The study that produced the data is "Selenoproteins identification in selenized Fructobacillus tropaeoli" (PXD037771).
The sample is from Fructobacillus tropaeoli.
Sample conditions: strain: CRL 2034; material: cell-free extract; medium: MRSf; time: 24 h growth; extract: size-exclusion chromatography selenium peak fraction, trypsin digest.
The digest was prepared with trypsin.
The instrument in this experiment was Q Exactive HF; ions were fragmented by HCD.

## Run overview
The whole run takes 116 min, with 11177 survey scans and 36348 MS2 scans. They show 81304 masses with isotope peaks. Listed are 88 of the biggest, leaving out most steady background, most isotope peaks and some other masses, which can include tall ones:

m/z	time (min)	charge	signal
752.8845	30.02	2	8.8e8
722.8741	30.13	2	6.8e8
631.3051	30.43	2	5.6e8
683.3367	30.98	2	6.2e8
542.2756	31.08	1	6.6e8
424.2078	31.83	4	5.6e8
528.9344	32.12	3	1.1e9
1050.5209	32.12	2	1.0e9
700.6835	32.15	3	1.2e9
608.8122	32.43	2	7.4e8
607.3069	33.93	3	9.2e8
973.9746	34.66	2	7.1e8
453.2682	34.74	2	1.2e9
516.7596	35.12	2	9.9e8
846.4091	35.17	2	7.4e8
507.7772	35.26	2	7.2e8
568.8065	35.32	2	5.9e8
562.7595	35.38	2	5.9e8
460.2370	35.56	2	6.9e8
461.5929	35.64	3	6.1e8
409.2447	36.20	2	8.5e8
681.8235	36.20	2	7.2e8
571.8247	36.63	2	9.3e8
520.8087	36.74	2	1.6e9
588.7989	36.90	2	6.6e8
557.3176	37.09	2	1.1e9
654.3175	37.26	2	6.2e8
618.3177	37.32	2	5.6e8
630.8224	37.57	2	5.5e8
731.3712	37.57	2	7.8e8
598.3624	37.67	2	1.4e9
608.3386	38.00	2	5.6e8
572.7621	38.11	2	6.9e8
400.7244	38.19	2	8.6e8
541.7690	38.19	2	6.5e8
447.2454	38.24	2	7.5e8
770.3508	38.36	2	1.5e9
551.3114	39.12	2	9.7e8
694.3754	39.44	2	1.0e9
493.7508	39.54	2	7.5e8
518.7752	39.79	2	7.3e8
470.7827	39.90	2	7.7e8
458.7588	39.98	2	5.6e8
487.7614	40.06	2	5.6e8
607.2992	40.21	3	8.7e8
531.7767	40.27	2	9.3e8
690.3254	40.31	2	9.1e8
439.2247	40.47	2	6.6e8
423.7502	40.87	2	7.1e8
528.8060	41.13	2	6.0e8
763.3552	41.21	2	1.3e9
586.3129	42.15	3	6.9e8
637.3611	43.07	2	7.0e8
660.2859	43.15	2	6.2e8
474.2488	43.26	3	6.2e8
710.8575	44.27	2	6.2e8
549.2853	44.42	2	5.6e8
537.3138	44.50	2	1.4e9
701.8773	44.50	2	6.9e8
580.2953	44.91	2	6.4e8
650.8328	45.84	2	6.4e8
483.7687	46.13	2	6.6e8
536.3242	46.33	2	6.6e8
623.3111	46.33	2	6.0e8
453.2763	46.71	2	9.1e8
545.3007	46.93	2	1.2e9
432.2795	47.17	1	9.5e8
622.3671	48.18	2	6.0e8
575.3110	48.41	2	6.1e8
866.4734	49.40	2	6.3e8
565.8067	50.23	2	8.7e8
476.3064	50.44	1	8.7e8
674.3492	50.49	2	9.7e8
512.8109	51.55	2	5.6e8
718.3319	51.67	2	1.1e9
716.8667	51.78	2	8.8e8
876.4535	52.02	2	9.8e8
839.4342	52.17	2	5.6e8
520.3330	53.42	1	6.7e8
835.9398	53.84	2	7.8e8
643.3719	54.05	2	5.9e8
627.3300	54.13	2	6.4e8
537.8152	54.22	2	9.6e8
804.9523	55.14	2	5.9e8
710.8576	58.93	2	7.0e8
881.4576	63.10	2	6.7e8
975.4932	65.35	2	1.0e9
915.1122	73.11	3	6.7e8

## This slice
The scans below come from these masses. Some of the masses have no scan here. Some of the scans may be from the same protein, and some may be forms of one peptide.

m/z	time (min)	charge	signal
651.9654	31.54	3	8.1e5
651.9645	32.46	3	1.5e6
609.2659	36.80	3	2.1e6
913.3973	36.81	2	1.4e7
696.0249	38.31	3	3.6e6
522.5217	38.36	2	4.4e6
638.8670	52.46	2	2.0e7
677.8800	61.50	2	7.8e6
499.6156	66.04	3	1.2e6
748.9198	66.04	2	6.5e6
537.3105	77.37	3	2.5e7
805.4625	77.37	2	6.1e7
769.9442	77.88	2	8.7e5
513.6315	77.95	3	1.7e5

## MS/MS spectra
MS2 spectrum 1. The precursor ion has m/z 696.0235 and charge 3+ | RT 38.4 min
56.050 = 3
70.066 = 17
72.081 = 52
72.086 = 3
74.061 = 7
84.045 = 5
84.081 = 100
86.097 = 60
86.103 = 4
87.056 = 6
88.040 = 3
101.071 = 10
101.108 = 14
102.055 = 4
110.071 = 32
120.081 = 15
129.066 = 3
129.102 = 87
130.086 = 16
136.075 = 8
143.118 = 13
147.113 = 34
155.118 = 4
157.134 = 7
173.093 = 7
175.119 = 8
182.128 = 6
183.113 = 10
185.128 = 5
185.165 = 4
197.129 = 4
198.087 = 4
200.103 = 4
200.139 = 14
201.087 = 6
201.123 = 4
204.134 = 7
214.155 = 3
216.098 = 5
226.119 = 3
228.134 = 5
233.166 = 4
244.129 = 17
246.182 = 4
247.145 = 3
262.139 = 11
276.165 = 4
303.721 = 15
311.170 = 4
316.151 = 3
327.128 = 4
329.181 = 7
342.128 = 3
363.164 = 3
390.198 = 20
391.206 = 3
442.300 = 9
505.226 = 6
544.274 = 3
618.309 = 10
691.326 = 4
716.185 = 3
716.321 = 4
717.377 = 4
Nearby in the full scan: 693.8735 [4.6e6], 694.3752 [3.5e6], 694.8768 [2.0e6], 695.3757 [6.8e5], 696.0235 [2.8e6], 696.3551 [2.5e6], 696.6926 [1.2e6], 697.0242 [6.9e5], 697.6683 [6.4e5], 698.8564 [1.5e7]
Marked peaks: V immonium = 72.08 | y1 2+ = 74.06 | E-H2O immonium = 84.05 | K-NH3 immonium = 84.08 | L/I immonium = 86.10 | N immonium = 87.06 | D immonium = 88.04 | internal GA-CO = 101.07 | a1 = 101.11 | E immonium = 102.06 | H immonium = 110.07 | F immonium = 120.08 | internal GA = 129.07 | y1-H2O = 129.10 | y1-NH3 = 130.09 | y1 = 147.11 | internal AE-CO = 173.09 | b2-H2O = 182.13 | b2-NH3 = 183.11 | internal TN-H2O = 198.09 | b2 = 200.14 | internal AE = 201.09 | internal VT = 201.12 | internal TN = 216.10 | y2-H2O = 244.13 | y2 = 262.14 | b3-H2O = 311.17 | y3-NH3 = 316.15 | b3 = 329.18 | internal GSAF = 363.16 | y4 = 390.20 | y5 = 505.23 | b6 = 544.27 | y6 = 618.31 | y7 = 717.38
Proposed sequence: KAEGSAFIVTNNHVIDGADK (prob. 0.90)
Protein: S1-C subfamily (R53137_KAKDMLNK_01440, A0ABN9YYB7)

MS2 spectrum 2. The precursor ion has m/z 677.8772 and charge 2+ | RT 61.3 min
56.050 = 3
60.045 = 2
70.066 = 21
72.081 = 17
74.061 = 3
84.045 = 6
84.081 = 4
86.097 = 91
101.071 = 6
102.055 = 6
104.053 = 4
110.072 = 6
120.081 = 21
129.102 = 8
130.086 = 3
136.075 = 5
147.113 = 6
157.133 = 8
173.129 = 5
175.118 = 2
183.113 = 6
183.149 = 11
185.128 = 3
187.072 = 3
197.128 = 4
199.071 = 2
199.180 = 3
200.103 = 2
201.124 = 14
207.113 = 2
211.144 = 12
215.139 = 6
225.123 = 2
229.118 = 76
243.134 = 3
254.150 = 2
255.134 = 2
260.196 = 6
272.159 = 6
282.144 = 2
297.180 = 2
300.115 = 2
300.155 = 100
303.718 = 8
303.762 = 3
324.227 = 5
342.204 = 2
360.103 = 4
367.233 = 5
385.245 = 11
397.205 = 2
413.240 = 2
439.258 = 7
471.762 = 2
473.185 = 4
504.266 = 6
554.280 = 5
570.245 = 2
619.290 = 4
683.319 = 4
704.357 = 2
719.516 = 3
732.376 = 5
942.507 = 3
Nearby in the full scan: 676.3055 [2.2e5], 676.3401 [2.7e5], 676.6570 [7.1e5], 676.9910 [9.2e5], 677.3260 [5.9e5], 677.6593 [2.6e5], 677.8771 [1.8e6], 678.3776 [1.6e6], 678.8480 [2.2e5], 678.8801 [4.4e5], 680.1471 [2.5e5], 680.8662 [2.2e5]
Marked peaks: P immonium = 70.07 | E-H2O immonium = 84.05 | K-NH3 immonium = 84.08 | L/I immonium = 86.10 | E immonium = 102.06 | y1-H2O = 129.10 | y1-NH3 = 130.09 | y1 = 147.11 | internal AL-CO = 157.13 | internal LP-CO = 183.15 | internal AL = 185.13 | internal DA = 187.07 | a2 = 201.12 | internal LP = 211.14 | internal EI-CO = 215.14 | internal EI-H2O = 225.12 | b2 = 229.12 | internal EI = 243.13 | y2 = 260.20 | a3 = 272.16 | b3-H2O = 282.14 | b3 = 300.16 | internal LPL = 324.23 | internal LID = 342.20 | internal DDE = 360.10 | a4 = 385.25 | internal DALP = 397.21 | b4 = 413.24 | internal PLID = 439.26 | y8 2+ = 471.76 | internal IDDE = 473.19 | y4 = 504.27 | internal PLIDD = 554.28 | y5 = 619.29 | internal PLIDDE = 683.32 | y6 = 732.38 | y8 = 942.51
Proposed sequence: LDALPLIDDEIK (prob. 0.99)
Protein: LysR family (LysR) (R53137_KAKDMLNK_00074, A0ABM9MLM0)

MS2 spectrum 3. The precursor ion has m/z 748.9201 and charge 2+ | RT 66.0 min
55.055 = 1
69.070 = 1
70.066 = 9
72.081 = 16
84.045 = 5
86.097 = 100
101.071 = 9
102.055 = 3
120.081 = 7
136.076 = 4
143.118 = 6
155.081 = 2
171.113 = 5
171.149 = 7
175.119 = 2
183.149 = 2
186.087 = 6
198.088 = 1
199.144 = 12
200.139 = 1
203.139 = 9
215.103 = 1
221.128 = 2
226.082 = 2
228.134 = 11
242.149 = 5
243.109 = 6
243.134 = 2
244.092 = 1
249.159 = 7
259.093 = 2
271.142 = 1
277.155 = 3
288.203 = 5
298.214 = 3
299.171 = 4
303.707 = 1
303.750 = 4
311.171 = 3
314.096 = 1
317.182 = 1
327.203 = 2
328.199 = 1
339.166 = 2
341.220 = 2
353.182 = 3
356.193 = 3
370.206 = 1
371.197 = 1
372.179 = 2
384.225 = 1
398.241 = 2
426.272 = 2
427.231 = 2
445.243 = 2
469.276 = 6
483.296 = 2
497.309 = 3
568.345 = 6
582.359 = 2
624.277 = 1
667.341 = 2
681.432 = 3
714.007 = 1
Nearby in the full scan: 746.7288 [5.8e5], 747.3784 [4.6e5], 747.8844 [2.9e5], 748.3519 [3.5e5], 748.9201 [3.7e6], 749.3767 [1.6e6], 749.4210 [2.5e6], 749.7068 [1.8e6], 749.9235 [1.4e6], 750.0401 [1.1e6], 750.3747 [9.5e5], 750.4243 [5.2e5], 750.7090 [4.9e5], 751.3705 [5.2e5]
Marked peaks: V immonium = 72.08 | E-H2O immonium = 84.05 | L/I immonium = 86.10 | Q immonium = 101.07 | E immonium = 102.06 | internal GL-CO = 143.12 | internal GL = 171.11 | a2 = 171.15 | internal QG = 186.09 | b2 = 199.14 | internal VQ-CO = 200.14 | y2 = 203.14 | internal VQ = 228.13 | y3-H2O = 242.15 | internal QGG = 243.11 | internal IE = 243.13 | internal EE = 259.09 | internal QAA = 271.14 | b3 = 298.21 | y4-H2O = 299.17 | y4 = 317.18 | internal VVQ = 327.20 | internal IQGG = 356.19 | internal VQAA = 370.21 | internal IEE = 372.18 | internal QAAI = 384.23 | internal VVQA = 398.24 | b4 = 426.27 | y5 = 445.24 | b5 = 497.31 | b6 = 568.35 | b7 = 681.43
Proposed sequence: VVVQAAIEEIQGGLA (prob. 0.99)
Protein: Large ribosomal subunit protein uL4 (rplD, A0A3F3H028)

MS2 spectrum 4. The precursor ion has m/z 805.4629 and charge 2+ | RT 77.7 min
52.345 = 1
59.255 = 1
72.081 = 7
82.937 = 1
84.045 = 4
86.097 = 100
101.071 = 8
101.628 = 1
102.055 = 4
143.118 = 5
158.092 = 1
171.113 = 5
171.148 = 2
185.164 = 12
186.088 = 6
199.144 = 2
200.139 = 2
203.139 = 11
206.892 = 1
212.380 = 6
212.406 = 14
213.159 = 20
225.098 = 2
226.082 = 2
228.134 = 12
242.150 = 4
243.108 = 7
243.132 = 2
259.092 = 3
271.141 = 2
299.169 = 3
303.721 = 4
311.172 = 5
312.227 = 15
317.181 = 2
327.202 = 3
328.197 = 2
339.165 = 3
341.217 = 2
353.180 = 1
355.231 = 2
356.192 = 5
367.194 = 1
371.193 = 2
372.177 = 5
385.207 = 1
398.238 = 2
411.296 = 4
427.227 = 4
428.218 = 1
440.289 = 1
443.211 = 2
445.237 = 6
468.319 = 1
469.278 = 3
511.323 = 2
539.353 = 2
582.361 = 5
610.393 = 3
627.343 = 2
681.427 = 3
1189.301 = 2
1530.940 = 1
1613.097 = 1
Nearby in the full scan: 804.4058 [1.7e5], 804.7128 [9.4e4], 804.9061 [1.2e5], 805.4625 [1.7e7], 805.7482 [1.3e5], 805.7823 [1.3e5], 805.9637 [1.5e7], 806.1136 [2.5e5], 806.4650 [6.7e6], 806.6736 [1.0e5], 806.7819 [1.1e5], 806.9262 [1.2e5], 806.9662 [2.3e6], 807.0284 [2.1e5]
Compared with scan 3, this peptide measures about 113.09 Da heavier. The peaks in common include scan 3's y2, y4 and y5. Shifted by that mass: scan 3's b2 to 312.23 (b3 here), b3 to 411.30 (b4 here), b4 to 539.35 (b5 here), b5 to 610.39 (b6 here), b6 to 681.43 (b7 here).
Marked peaks: V immonium = 72.08 | E-H2O immonium = 84.05 | L/I immonium = 86.10 | Q immonium = 101.07 | E immonium = 102.06 | internal GL-CO = 143.12 | internal QG-CO = 158.09 | internal GL = 171.11 | internal VV-CO = 171.15 | a2 = 185.16 | internal QG = 186.09 | internal VV = 199.14 | internal VQ-CO = 200.14 | y2 = 203.14 | b2 = 213.16 | internal VQ = 228.13 | y3-H2O = 242.15 | internal QGG = 243.11 | internal IE = 243.13 | internal EE = 259.09 | internal QAA = 271.14 | y4-H2O = 299.17 | b3 = 312.23 | y4 = 317.18 | internal VVQ = 327.20 | internal EIQ-H2O = 353.18 | internal IQGG = 356.19 | internal EIQ = 371.19 | internal IEE = 372.18 | internal AAIE = 385.21 | internal VVQA = 398.24 | b4 = 411.30 | y5-NH3 = 428.22 | internal AIEE = 443.21 | y5 = 445.24 | b5 = 539.35 | b6 = 610.39 | b7 = 681.43
Proposed sequence: LVVVQAAIEEIQGGLA (prob. 0.99)
Protein: Large ribosomal subunit protein uL4 (rplD, A0A3F3H028)

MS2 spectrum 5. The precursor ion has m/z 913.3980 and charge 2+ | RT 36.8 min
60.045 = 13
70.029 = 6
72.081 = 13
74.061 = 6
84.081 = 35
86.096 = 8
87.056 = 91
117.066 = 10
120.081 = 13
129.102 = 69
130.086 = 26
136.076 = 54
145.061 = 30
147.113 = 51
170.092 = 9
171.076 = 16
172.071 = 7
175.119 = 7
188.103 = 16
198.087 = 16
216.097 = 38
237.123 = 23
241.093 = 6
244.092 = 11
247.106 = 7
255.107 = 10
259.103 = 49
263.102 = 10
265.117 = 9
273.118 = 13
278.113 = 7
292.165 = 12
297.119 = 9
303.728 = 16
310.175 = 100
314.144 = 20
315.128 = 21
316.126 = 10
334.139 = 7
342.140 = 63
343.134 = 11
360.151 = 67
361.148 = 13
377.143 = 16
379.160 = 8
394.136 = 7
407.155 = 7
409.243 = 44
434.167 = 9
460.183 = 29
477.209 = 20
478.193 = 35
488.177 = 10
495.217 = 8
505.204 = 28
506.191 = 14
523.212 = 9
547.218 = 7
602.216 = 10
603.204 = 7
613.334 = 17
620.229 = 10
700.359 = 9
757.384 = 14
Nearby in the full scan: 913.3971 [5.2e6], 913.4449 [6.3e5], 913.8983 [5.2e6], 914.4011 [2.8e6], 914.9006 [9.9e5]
Marked peaks: a1 = 60.05 | V immonium = 72.08 | T immonium = 74.06 | K-NH3 immonium = 84.08 | N immonium = 87.06 | a2 = 117.07 | F immonium = 120.08 | y1-H2O = 129.10 | y1-NH3 = 130.09 | Y immonium = 136.08 | b2 = 145.06 | y1 = 147.11 | internal GN = 172.07 | internal NT-CO = 188.10 | internal NT-H2O = 198.09 | internal NT = 216.10 | internal TY-CO = 237.12 | b3-H2O = 241.09 | internal NE = 244.09 | internal TY-H2O = 247.11 | internal GNT-H2O = 255.11 | b3 = 259.10 | internal TY = 265.12 | internal GNT = 273.12 | internal YN = 278.11 | y2-H2O = 292.17 | y2 = 310.18 | b4-H2O = 342.14 | b4 = 360.15 | internal NTY-H2O = 361.15 | internal NTY = 379.16 | internal YNE = 407.16 | y3 = 409.24 | a5 = 495.22 | b5-H2O = 505.20 | b5-NH3 = 506.19 | b5 = 523.21 | y5 = 613.33 | b6-NH3 = 620.23 | y6 = 700.36 | y7 = 757.38
Proposed sequence: SGNTYNESSEGSGFVYK (prob. 0.99)
Protein: S1-C subfamily (R53137_KAKDMLNK_01440, A0ABN9YYB7)

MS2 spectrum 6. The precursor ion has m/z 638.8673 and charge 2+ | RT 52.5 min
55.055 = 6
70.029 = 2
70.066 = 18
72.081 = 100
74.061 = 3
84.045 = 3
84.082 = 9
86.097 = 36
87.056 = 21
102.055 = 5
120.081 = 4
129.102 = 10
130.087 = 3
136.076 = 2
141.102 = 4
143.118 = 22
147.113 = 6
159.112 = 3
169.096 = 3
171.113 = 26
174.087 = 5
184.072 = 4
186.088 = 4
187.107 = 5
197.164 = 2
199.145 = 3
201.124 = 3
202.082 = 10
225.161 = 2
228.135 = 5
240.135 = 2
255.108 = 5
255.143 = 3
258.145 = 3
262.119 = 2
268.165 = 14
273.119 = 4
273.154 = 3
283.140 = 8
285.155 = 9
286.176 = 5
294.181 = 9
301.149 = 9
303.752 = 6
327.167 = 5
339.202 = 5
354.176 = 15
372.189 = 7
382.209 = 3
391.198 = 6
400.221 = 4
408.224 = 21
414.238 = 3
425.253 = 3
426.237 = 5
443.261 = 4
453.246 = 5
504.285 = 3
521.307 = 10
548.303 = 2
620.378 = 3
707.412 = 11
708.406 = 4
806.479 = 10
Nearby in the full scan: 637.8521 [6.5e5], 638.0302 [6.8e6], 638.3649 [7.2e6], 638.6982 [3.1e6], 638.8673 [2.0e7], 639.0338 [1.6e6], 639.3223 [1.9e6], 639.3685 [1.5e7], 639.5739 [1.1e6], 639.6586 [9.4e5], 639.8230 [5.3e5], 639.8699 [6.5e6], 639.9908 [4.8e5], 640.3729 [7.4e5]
Marked peaks: V immonium = 72.08 | K-NH3 immonium = 84.08 | L/I immonium = 86.10 | N immonium = 87.06 | F immonium = 120.08 | y1-H2O = 129.10 | y1-NH3 = 130.09 | a2 = 143.12 | y1 = 147.11 | internal SV-CO = 159.11 | internal SV-H2O = 169.10 | b2 = 171.11 | internal NS-CO = 174.09 | internal NS-H2O = 184.07 | internal AN = 186.09 | internal SV = 187.11 | internal VV = 199.15 | internal NS = 202.08 | internal IN = 228.14 | internal ANS-H2O = 255.11 | internal NF = 262.12 | internal SVV-H2O = 268.17 | internal ANS = 273.12 | internal NSV-H2O = 283.14 | b3 = 285.16 | internal SVV = 286.18 | y2 = 294.18 | internal NSV = 301.15 | b4-H2O = 354.18 | b4 = 372.19 | y3-NH3 = 391.20 | internal NSVV = 400.22 | y3 = 408.22 | internal SVIN = 414.24 | b5-H2O = 453.25 | y4-NH3 = 504.29 | y4 = 521.31 | y5 = 620.38 | y6 = 707.41 | y7 = 806.48
Proposed sequence: VANSVVSVINFK (prob. 0.99)
Protein: S1-C subfamily (R53137_KAKDMLNK_01440, A0ABN9YYB7)

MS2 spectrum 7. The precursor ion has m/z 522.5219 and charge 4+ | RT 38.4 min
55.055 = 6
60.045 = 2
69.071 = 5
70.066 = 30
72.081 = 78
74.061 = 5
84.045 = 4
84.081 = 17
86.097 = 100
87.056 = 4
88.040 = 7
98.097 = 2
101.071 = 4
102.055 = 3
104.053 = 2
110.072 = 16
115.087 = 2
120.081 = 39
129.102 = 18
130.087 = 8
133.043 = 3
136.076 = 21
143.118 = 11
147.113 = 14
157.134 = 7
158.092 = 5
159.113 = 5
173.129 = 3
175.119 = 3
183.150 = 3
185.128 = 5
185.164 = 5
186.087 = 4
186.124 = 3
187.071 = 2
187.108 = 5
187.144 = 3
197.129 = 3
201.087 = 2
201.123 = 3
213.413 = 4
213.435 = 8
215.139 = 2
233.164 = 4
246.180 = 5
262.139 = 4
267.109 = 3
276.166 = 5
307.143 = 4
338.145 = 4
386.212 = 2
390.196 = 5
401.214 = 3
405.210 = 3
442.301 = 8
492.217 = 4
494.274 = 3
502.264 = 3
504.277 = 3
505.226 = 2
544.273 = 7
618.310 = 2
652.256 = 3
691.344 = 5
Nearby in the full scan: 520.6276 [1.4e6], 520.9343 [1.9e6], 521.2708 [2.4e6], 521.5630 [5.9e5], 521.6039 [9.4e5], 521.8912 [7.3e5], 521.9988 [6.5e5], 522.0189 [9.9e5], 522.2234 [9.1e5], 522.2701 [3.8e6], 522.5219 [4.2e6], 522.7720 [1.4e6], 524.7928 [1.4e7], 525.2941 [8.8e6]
Marked peaks: S immonium = 60.05 | V immonium = 72.08 | y1 2+ = 74.06 | E-H2O immonium = 84.05 | K-NH3 immonium = 84.08 | L/I immonium = 86.10 | N immonium = 87.06 | D immonium = 88.04 | E immonium = 102.06 | H immonium = 110.07 | F immonium = 120.08 | y1-H2O = 129.10 | y1-NH3 = 130.09 | y1 = 147.11 | internal VT-CO = 173.13 | internal EG = 187.07 | internal AE = 201.09 | internal VT = 201.12 | y2 = 262.14 | y4 = 390.20 | y5 = 505.23 | b6 = 544.27 | y6 = 618.31 | b7 = 691.34
Proposed sequence: KAEGSAFIVTNNHVIDGADK with an M+1 precursor (prob. 0.80)
Protein: S1-C subfamily (R53137_KAKDMLNK_01440, A0ABN9YYB7), if the peptide is right

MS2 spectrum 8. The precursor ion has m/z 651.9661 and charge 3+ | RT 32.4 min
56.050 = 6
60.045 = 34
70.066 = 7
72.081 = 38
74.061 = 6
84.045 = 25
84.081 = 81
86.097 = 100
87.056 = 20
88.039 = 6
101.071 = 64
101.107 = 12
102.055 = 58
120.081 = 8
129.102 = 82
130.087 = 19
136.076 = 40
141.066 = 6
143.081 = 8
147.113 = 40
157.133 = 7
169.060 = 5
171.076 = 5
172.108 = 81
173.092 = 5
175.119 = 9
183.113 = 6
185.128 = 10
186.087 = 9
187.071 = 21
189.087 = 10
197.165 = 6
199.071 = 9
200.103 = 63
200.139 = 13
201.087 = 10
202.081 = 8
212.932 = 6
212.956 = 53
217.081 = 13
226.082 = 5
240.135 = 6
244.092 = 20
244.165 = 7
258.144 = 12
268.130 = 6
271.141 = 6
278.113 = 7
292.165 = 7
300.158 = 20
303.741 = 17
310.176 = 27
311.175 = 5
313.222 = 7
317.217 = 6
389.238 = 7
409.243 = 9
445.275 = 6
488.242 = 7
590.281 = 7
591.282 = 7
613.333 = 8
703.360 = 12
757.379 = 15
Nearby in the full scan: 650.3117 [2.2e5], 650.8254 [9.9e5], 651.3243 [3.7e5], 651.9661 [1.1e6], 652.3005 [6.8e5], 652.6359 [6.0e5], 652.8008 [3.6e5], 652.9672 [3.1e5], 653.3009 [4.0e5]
Relative to scan 5, this peptide measures about 128.10 Da heavier. Recurring here: scan 5's y1, y2, y3, y5 and y7. Moved by the same mass: scan 5's b4 to 488.24 (b5 here).
Marked peaks: S immonium = 60.05 | V immonium = 72.08 | y1 2+ = 74.06 | E-H2O immonium = 84.05 | K-NH3 immonium = 84.08 | N immonium = 87.06 | a1 = 101.11 | E immonium = 102.06 | F immonium = 120.08 | y1-H2O = 129.10 | y1-NH3 = 130.09 | Y immonium = 136.08 | y1 = 147.11 | y2-H2O = 292.17 | y2 = 310.18 | y3 = 409.24 | b5 = 488.24 | y5 = 613.33 | y7 = 757.38
Proposed sequence: KSGNTYNESSEGSGFVYK (prob. 0.90)
Protein: S1-C subfamily (R53137_KAKDMLNK_01440, A0ABN9YYB7)

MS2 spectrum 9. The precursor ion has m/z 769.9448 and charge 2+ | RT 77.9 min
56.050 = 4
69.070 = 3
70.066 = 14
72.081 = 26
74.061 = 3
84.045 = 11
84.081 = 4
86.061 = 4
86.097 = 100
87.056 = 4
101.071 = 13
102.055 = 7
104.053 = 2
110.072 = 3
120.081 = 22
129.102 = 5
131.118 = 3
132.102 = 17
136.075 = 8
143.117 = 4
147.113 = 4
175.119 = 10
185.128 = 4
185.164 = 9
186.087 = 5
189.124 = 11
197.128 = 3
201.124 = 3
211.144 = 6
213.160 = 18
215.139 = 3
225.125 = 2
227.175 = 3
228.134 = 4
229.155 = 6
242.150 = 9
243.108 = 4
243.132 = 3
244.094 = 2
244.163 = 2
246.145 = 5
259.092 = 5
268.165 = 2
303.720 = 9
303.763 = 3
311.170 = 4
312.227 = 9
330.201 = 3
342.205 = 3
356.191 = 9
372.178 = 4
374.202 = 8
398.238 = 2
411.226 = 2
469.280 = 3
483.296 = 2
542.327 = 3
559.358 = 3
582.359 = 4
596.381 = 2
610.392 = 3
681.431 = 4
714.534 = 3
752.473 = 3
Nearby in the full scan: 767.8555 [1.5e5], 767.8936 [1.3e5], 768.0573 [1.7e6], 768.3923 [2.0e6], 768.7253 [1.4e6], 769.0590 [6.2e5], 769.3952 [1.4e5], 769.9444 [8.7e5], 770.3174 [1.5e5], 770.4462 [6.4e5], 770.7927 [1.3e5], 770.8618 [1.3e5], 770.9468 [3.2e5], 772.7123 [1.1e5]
Against scan 4, this peptide measures about 71.04 Da lighter. Recurring here: that scan's b2, b3, b6 and b7. Shifted by that mass: that scan's y2 to 132.10 (y1 here), y4 to 246.15 (y3 here), y5 to 374.20 (y4 here).
Marked peaks: V immonium = 72.08 | E-H2O immonium = 84.05 | L/I immonium = 86.10 | Q immonium = 101.07 | E immonium = 102.06 | y1 = 132.10 | internal AI = 185.13 | a2 = 185.16 | internal QG = 186.09 | y2 = 189.12 | b2 = 213.16 | internal IE-CO = 215.14 | internal IE-H2O = 225.13 | y3-H2O = 228.13 | internal IQ = 242.15 | internal QGG = 243.11 | internal IE = 243.13 | y3 = 246.15 | internal EE = 259.09 | b3 = 312.23 | y4-H2O = 356.19 | internal IEE = 372.18 | y4 = 374.20 | internal VVQA = 398.24 | b6 = 610.39 | b7 = 681.43
Proposed sequence: LVVVQAAIEEIQGGL (prob. 0.99)
Protein: Large ribosomal subunit protein uL4 (rplD, A0A3F3H028)

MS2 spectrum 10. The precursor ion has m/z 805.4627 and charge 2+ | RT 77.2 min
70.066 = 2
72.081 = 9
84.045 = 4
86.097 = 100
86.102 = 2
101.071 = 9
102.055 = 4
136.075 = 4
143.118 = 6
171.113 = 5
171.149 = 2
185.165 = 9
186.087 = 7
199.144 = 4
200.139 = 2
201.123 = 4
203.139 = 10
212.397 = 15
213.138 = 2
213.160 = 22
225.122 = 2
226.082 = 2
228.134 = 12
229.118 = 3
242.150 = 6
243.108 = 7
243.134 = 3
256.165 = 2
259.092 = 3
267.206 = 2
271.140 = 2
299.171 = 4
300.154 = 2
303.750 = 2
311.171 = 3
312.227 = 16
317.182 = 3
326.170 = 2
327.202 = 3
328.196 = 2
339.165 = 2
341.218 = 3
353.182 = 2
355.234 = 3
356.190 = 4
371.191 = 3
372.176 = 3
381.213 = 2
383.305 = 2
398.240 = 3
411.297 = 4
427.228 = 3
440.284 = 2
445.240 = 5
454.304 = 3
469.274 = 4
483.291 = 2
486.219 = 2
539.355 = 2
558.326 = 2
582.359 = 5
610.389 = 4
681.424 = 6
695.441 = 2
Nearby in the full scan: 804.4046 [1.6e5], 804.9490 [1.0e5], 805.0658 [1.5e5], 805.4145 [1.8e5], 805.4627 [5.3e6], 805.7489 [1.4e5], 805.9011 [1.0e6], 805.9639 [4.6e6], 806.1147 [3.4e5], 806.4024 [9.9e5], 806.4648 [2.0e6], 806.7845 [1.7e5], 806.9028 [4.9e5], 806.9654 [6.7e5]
The same precursor as scan 4 and at about the same time. Shared peaks include scan 4's b3, b4, b5, b6, b7, y2, y4 and y5.
Marked peaks: V immonium = 72.08 | E-H2O immonium = 84.05 | L/I immonium = 86.10 | Q immonium = 101.07 | E immonium = 102.06 | internal GL-CO = 143.12 | internal GL = 171.11 | internal VV-CO = 171.15 | a2 = 185.17 | internal QG = 186.09 | internal VV = 199.14 | internal VQ-CO = 200.14 | y2 = 203.14 | b2 = 213.16 | internal IE-H2O = 225.12 | internal VQ = 228.13 | y3-H2O = 242.15 | internal QGG = 243.11 | internal IE = 243.13 | internal AAI = 256.17 | internal EE = 259.09 | internal QAA = 271.14 | y4-H2O = 299.17 | b3 = 312.23 | y4 = 317.18 | internal VVQ = 327.20 | internal EIQ-H2O = 353.18 | internal IQGG = 356.19 | internal EIQ = 371.19 | internal IEE = 372.18 | internal VVQA = 398.24 | b4 = 411.30 | y5 = 445.24 | b5 = 539.36 | y6 = 558.33 | b6 = 610.39 | b7 = 681.42
Proposed sequence: LVVVQAAIEEIQGGLA (prob. 0.99)
Protein: Large ribosomal subunit protein uL4 (rplD, A0A3F3H028)

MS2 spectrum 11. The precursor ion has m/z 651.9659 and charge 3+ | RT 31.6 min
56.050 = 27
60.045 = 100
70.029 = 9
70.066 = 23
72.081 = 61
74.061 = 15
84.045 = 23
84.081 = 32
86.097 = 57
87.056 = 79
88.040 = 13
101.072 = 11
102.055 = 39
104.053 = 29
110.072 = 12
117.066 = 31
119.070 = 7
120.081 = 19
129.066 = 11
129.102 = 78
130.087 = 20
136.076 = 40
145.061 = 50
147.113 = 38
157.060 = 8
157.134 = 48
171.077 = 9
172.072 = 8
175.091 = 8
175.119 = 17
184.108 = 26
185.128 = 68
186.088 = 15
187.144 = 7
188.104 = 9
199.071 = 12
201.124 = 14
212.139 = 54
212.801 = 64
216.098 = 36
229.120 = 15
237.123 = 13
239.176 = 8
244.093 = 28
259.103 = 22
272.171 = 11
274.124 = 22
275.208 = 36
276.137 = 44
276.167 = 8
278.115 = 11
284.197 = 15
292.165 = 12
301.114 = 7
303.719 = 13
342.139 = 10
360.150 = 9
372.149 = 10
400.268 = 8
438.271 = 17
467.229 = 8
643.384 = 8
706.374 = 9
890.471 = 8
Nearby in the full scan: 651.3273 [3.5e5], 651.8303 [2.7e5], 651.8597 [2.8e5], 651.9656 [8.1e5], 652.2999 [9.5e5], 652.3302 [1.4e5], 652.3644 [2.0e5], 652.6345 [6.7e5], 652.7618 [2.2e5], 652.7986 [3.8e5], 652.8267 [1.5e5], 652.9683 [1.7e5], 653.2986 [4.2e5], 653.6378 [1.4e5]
Against scan 5, this peptide measures about 128.09 Da heavier. Shared peaks include that scan's b2, b3, b4 and y1. Shifted by that mass: that scan's y2 to 438.27 (y3 here).
Marked peaks: a1 = 60.05 | V immonium = 72.08 | y1 2+ = 74.06 | E-H2O immonium = 84.05 | K-NH3 immonium = 84.08 | N immonium = 87.06 | E immonium = 102.06 | a2 = 117.07 | F immonium = 120.08 | y1-H2O = 129.10 | y1-NH3 = 130.09 | Y immonium = 136.08 | b2 = 145.06 | y1 = 147.11 | b3 = 259.10 | y2 = 275.21 | b4-H2O = 342.14 | b4 = 360.15 | y3 = 438.27 | internal GFVY = 467.23
Proposed sequence: SGNTYNESSEGSGFVYKK (prob. 0.90)
Protein: S1-C subfamily (R53137_KAKDMLNK_01440, A0ABN9YYB7)

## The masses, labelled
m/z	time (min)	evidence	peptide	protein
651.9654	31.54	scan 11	SGNTYNESSEGSGFVYKK	S1-C subfamily (A0ABN9YYB7)
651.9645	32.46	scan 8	KSGNTYNESSEGSGFVYK	S1-C subfamily (A0ABN9YYB7)
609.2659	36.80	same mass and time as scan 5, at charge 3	SGNTYNESSEGSGFVYK	S1-C subfamily (A0ABN9YYB7)
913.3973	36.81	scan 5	SGNTYNESSEGSGFVYK	S1-C subfamily (A0ABN9YYB7)
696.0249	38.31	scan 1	KAEGSAFIVTNNHVIDGADK	S1-C subfamily (A0ABN9YYB7)
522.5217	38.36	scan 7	KAEGSAFIVTNNHVIDGADK with an M+1 precursor (uncertain)	S1-C subfamily (A0ABN9YYB7), if the peptide is right
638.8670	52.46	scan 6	VANSVVSVINFK	S1-C subfamily (A0ABN9YYB7)
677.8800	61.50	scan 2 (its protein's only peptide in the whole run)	LDALPLIDDEIK	LysR family (LysR) (A0ABM9MLM0) (rests on one peptide)
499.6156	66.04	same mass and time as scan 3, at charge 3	VVVQAAIEEIQGGLA	rplD
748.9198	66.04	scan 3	VVVQAAIEEIQGGLA	rplD
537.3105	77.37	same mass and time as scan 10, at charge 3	LVVVQAAIEEIQGGLA	rplD
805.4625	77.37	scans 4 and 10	LVVVQAAIEEIQGGLA	rplD
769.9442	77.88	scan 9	LVVVQAAIEEIQGGL	rplD
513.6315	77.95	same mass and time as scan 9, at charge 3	LVVVQAAIEEIQGGL	rplD

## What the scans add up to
- Scans 1, 5, 6, 8 and 11: 5 peptides of S1-C subfamily (R53137_KAKDMLNK_01440, A0ABN9YYB7). These scans cover residues 63-112 of its 377 residues. Scan 7 may belong here too.
- Scans 3, 4, 9 and 10: 3 peptides of Large ribosomal subunit protein uL4 (rplD, A0A3F3H028). These scans cover residues 192-207 of its 207 residues.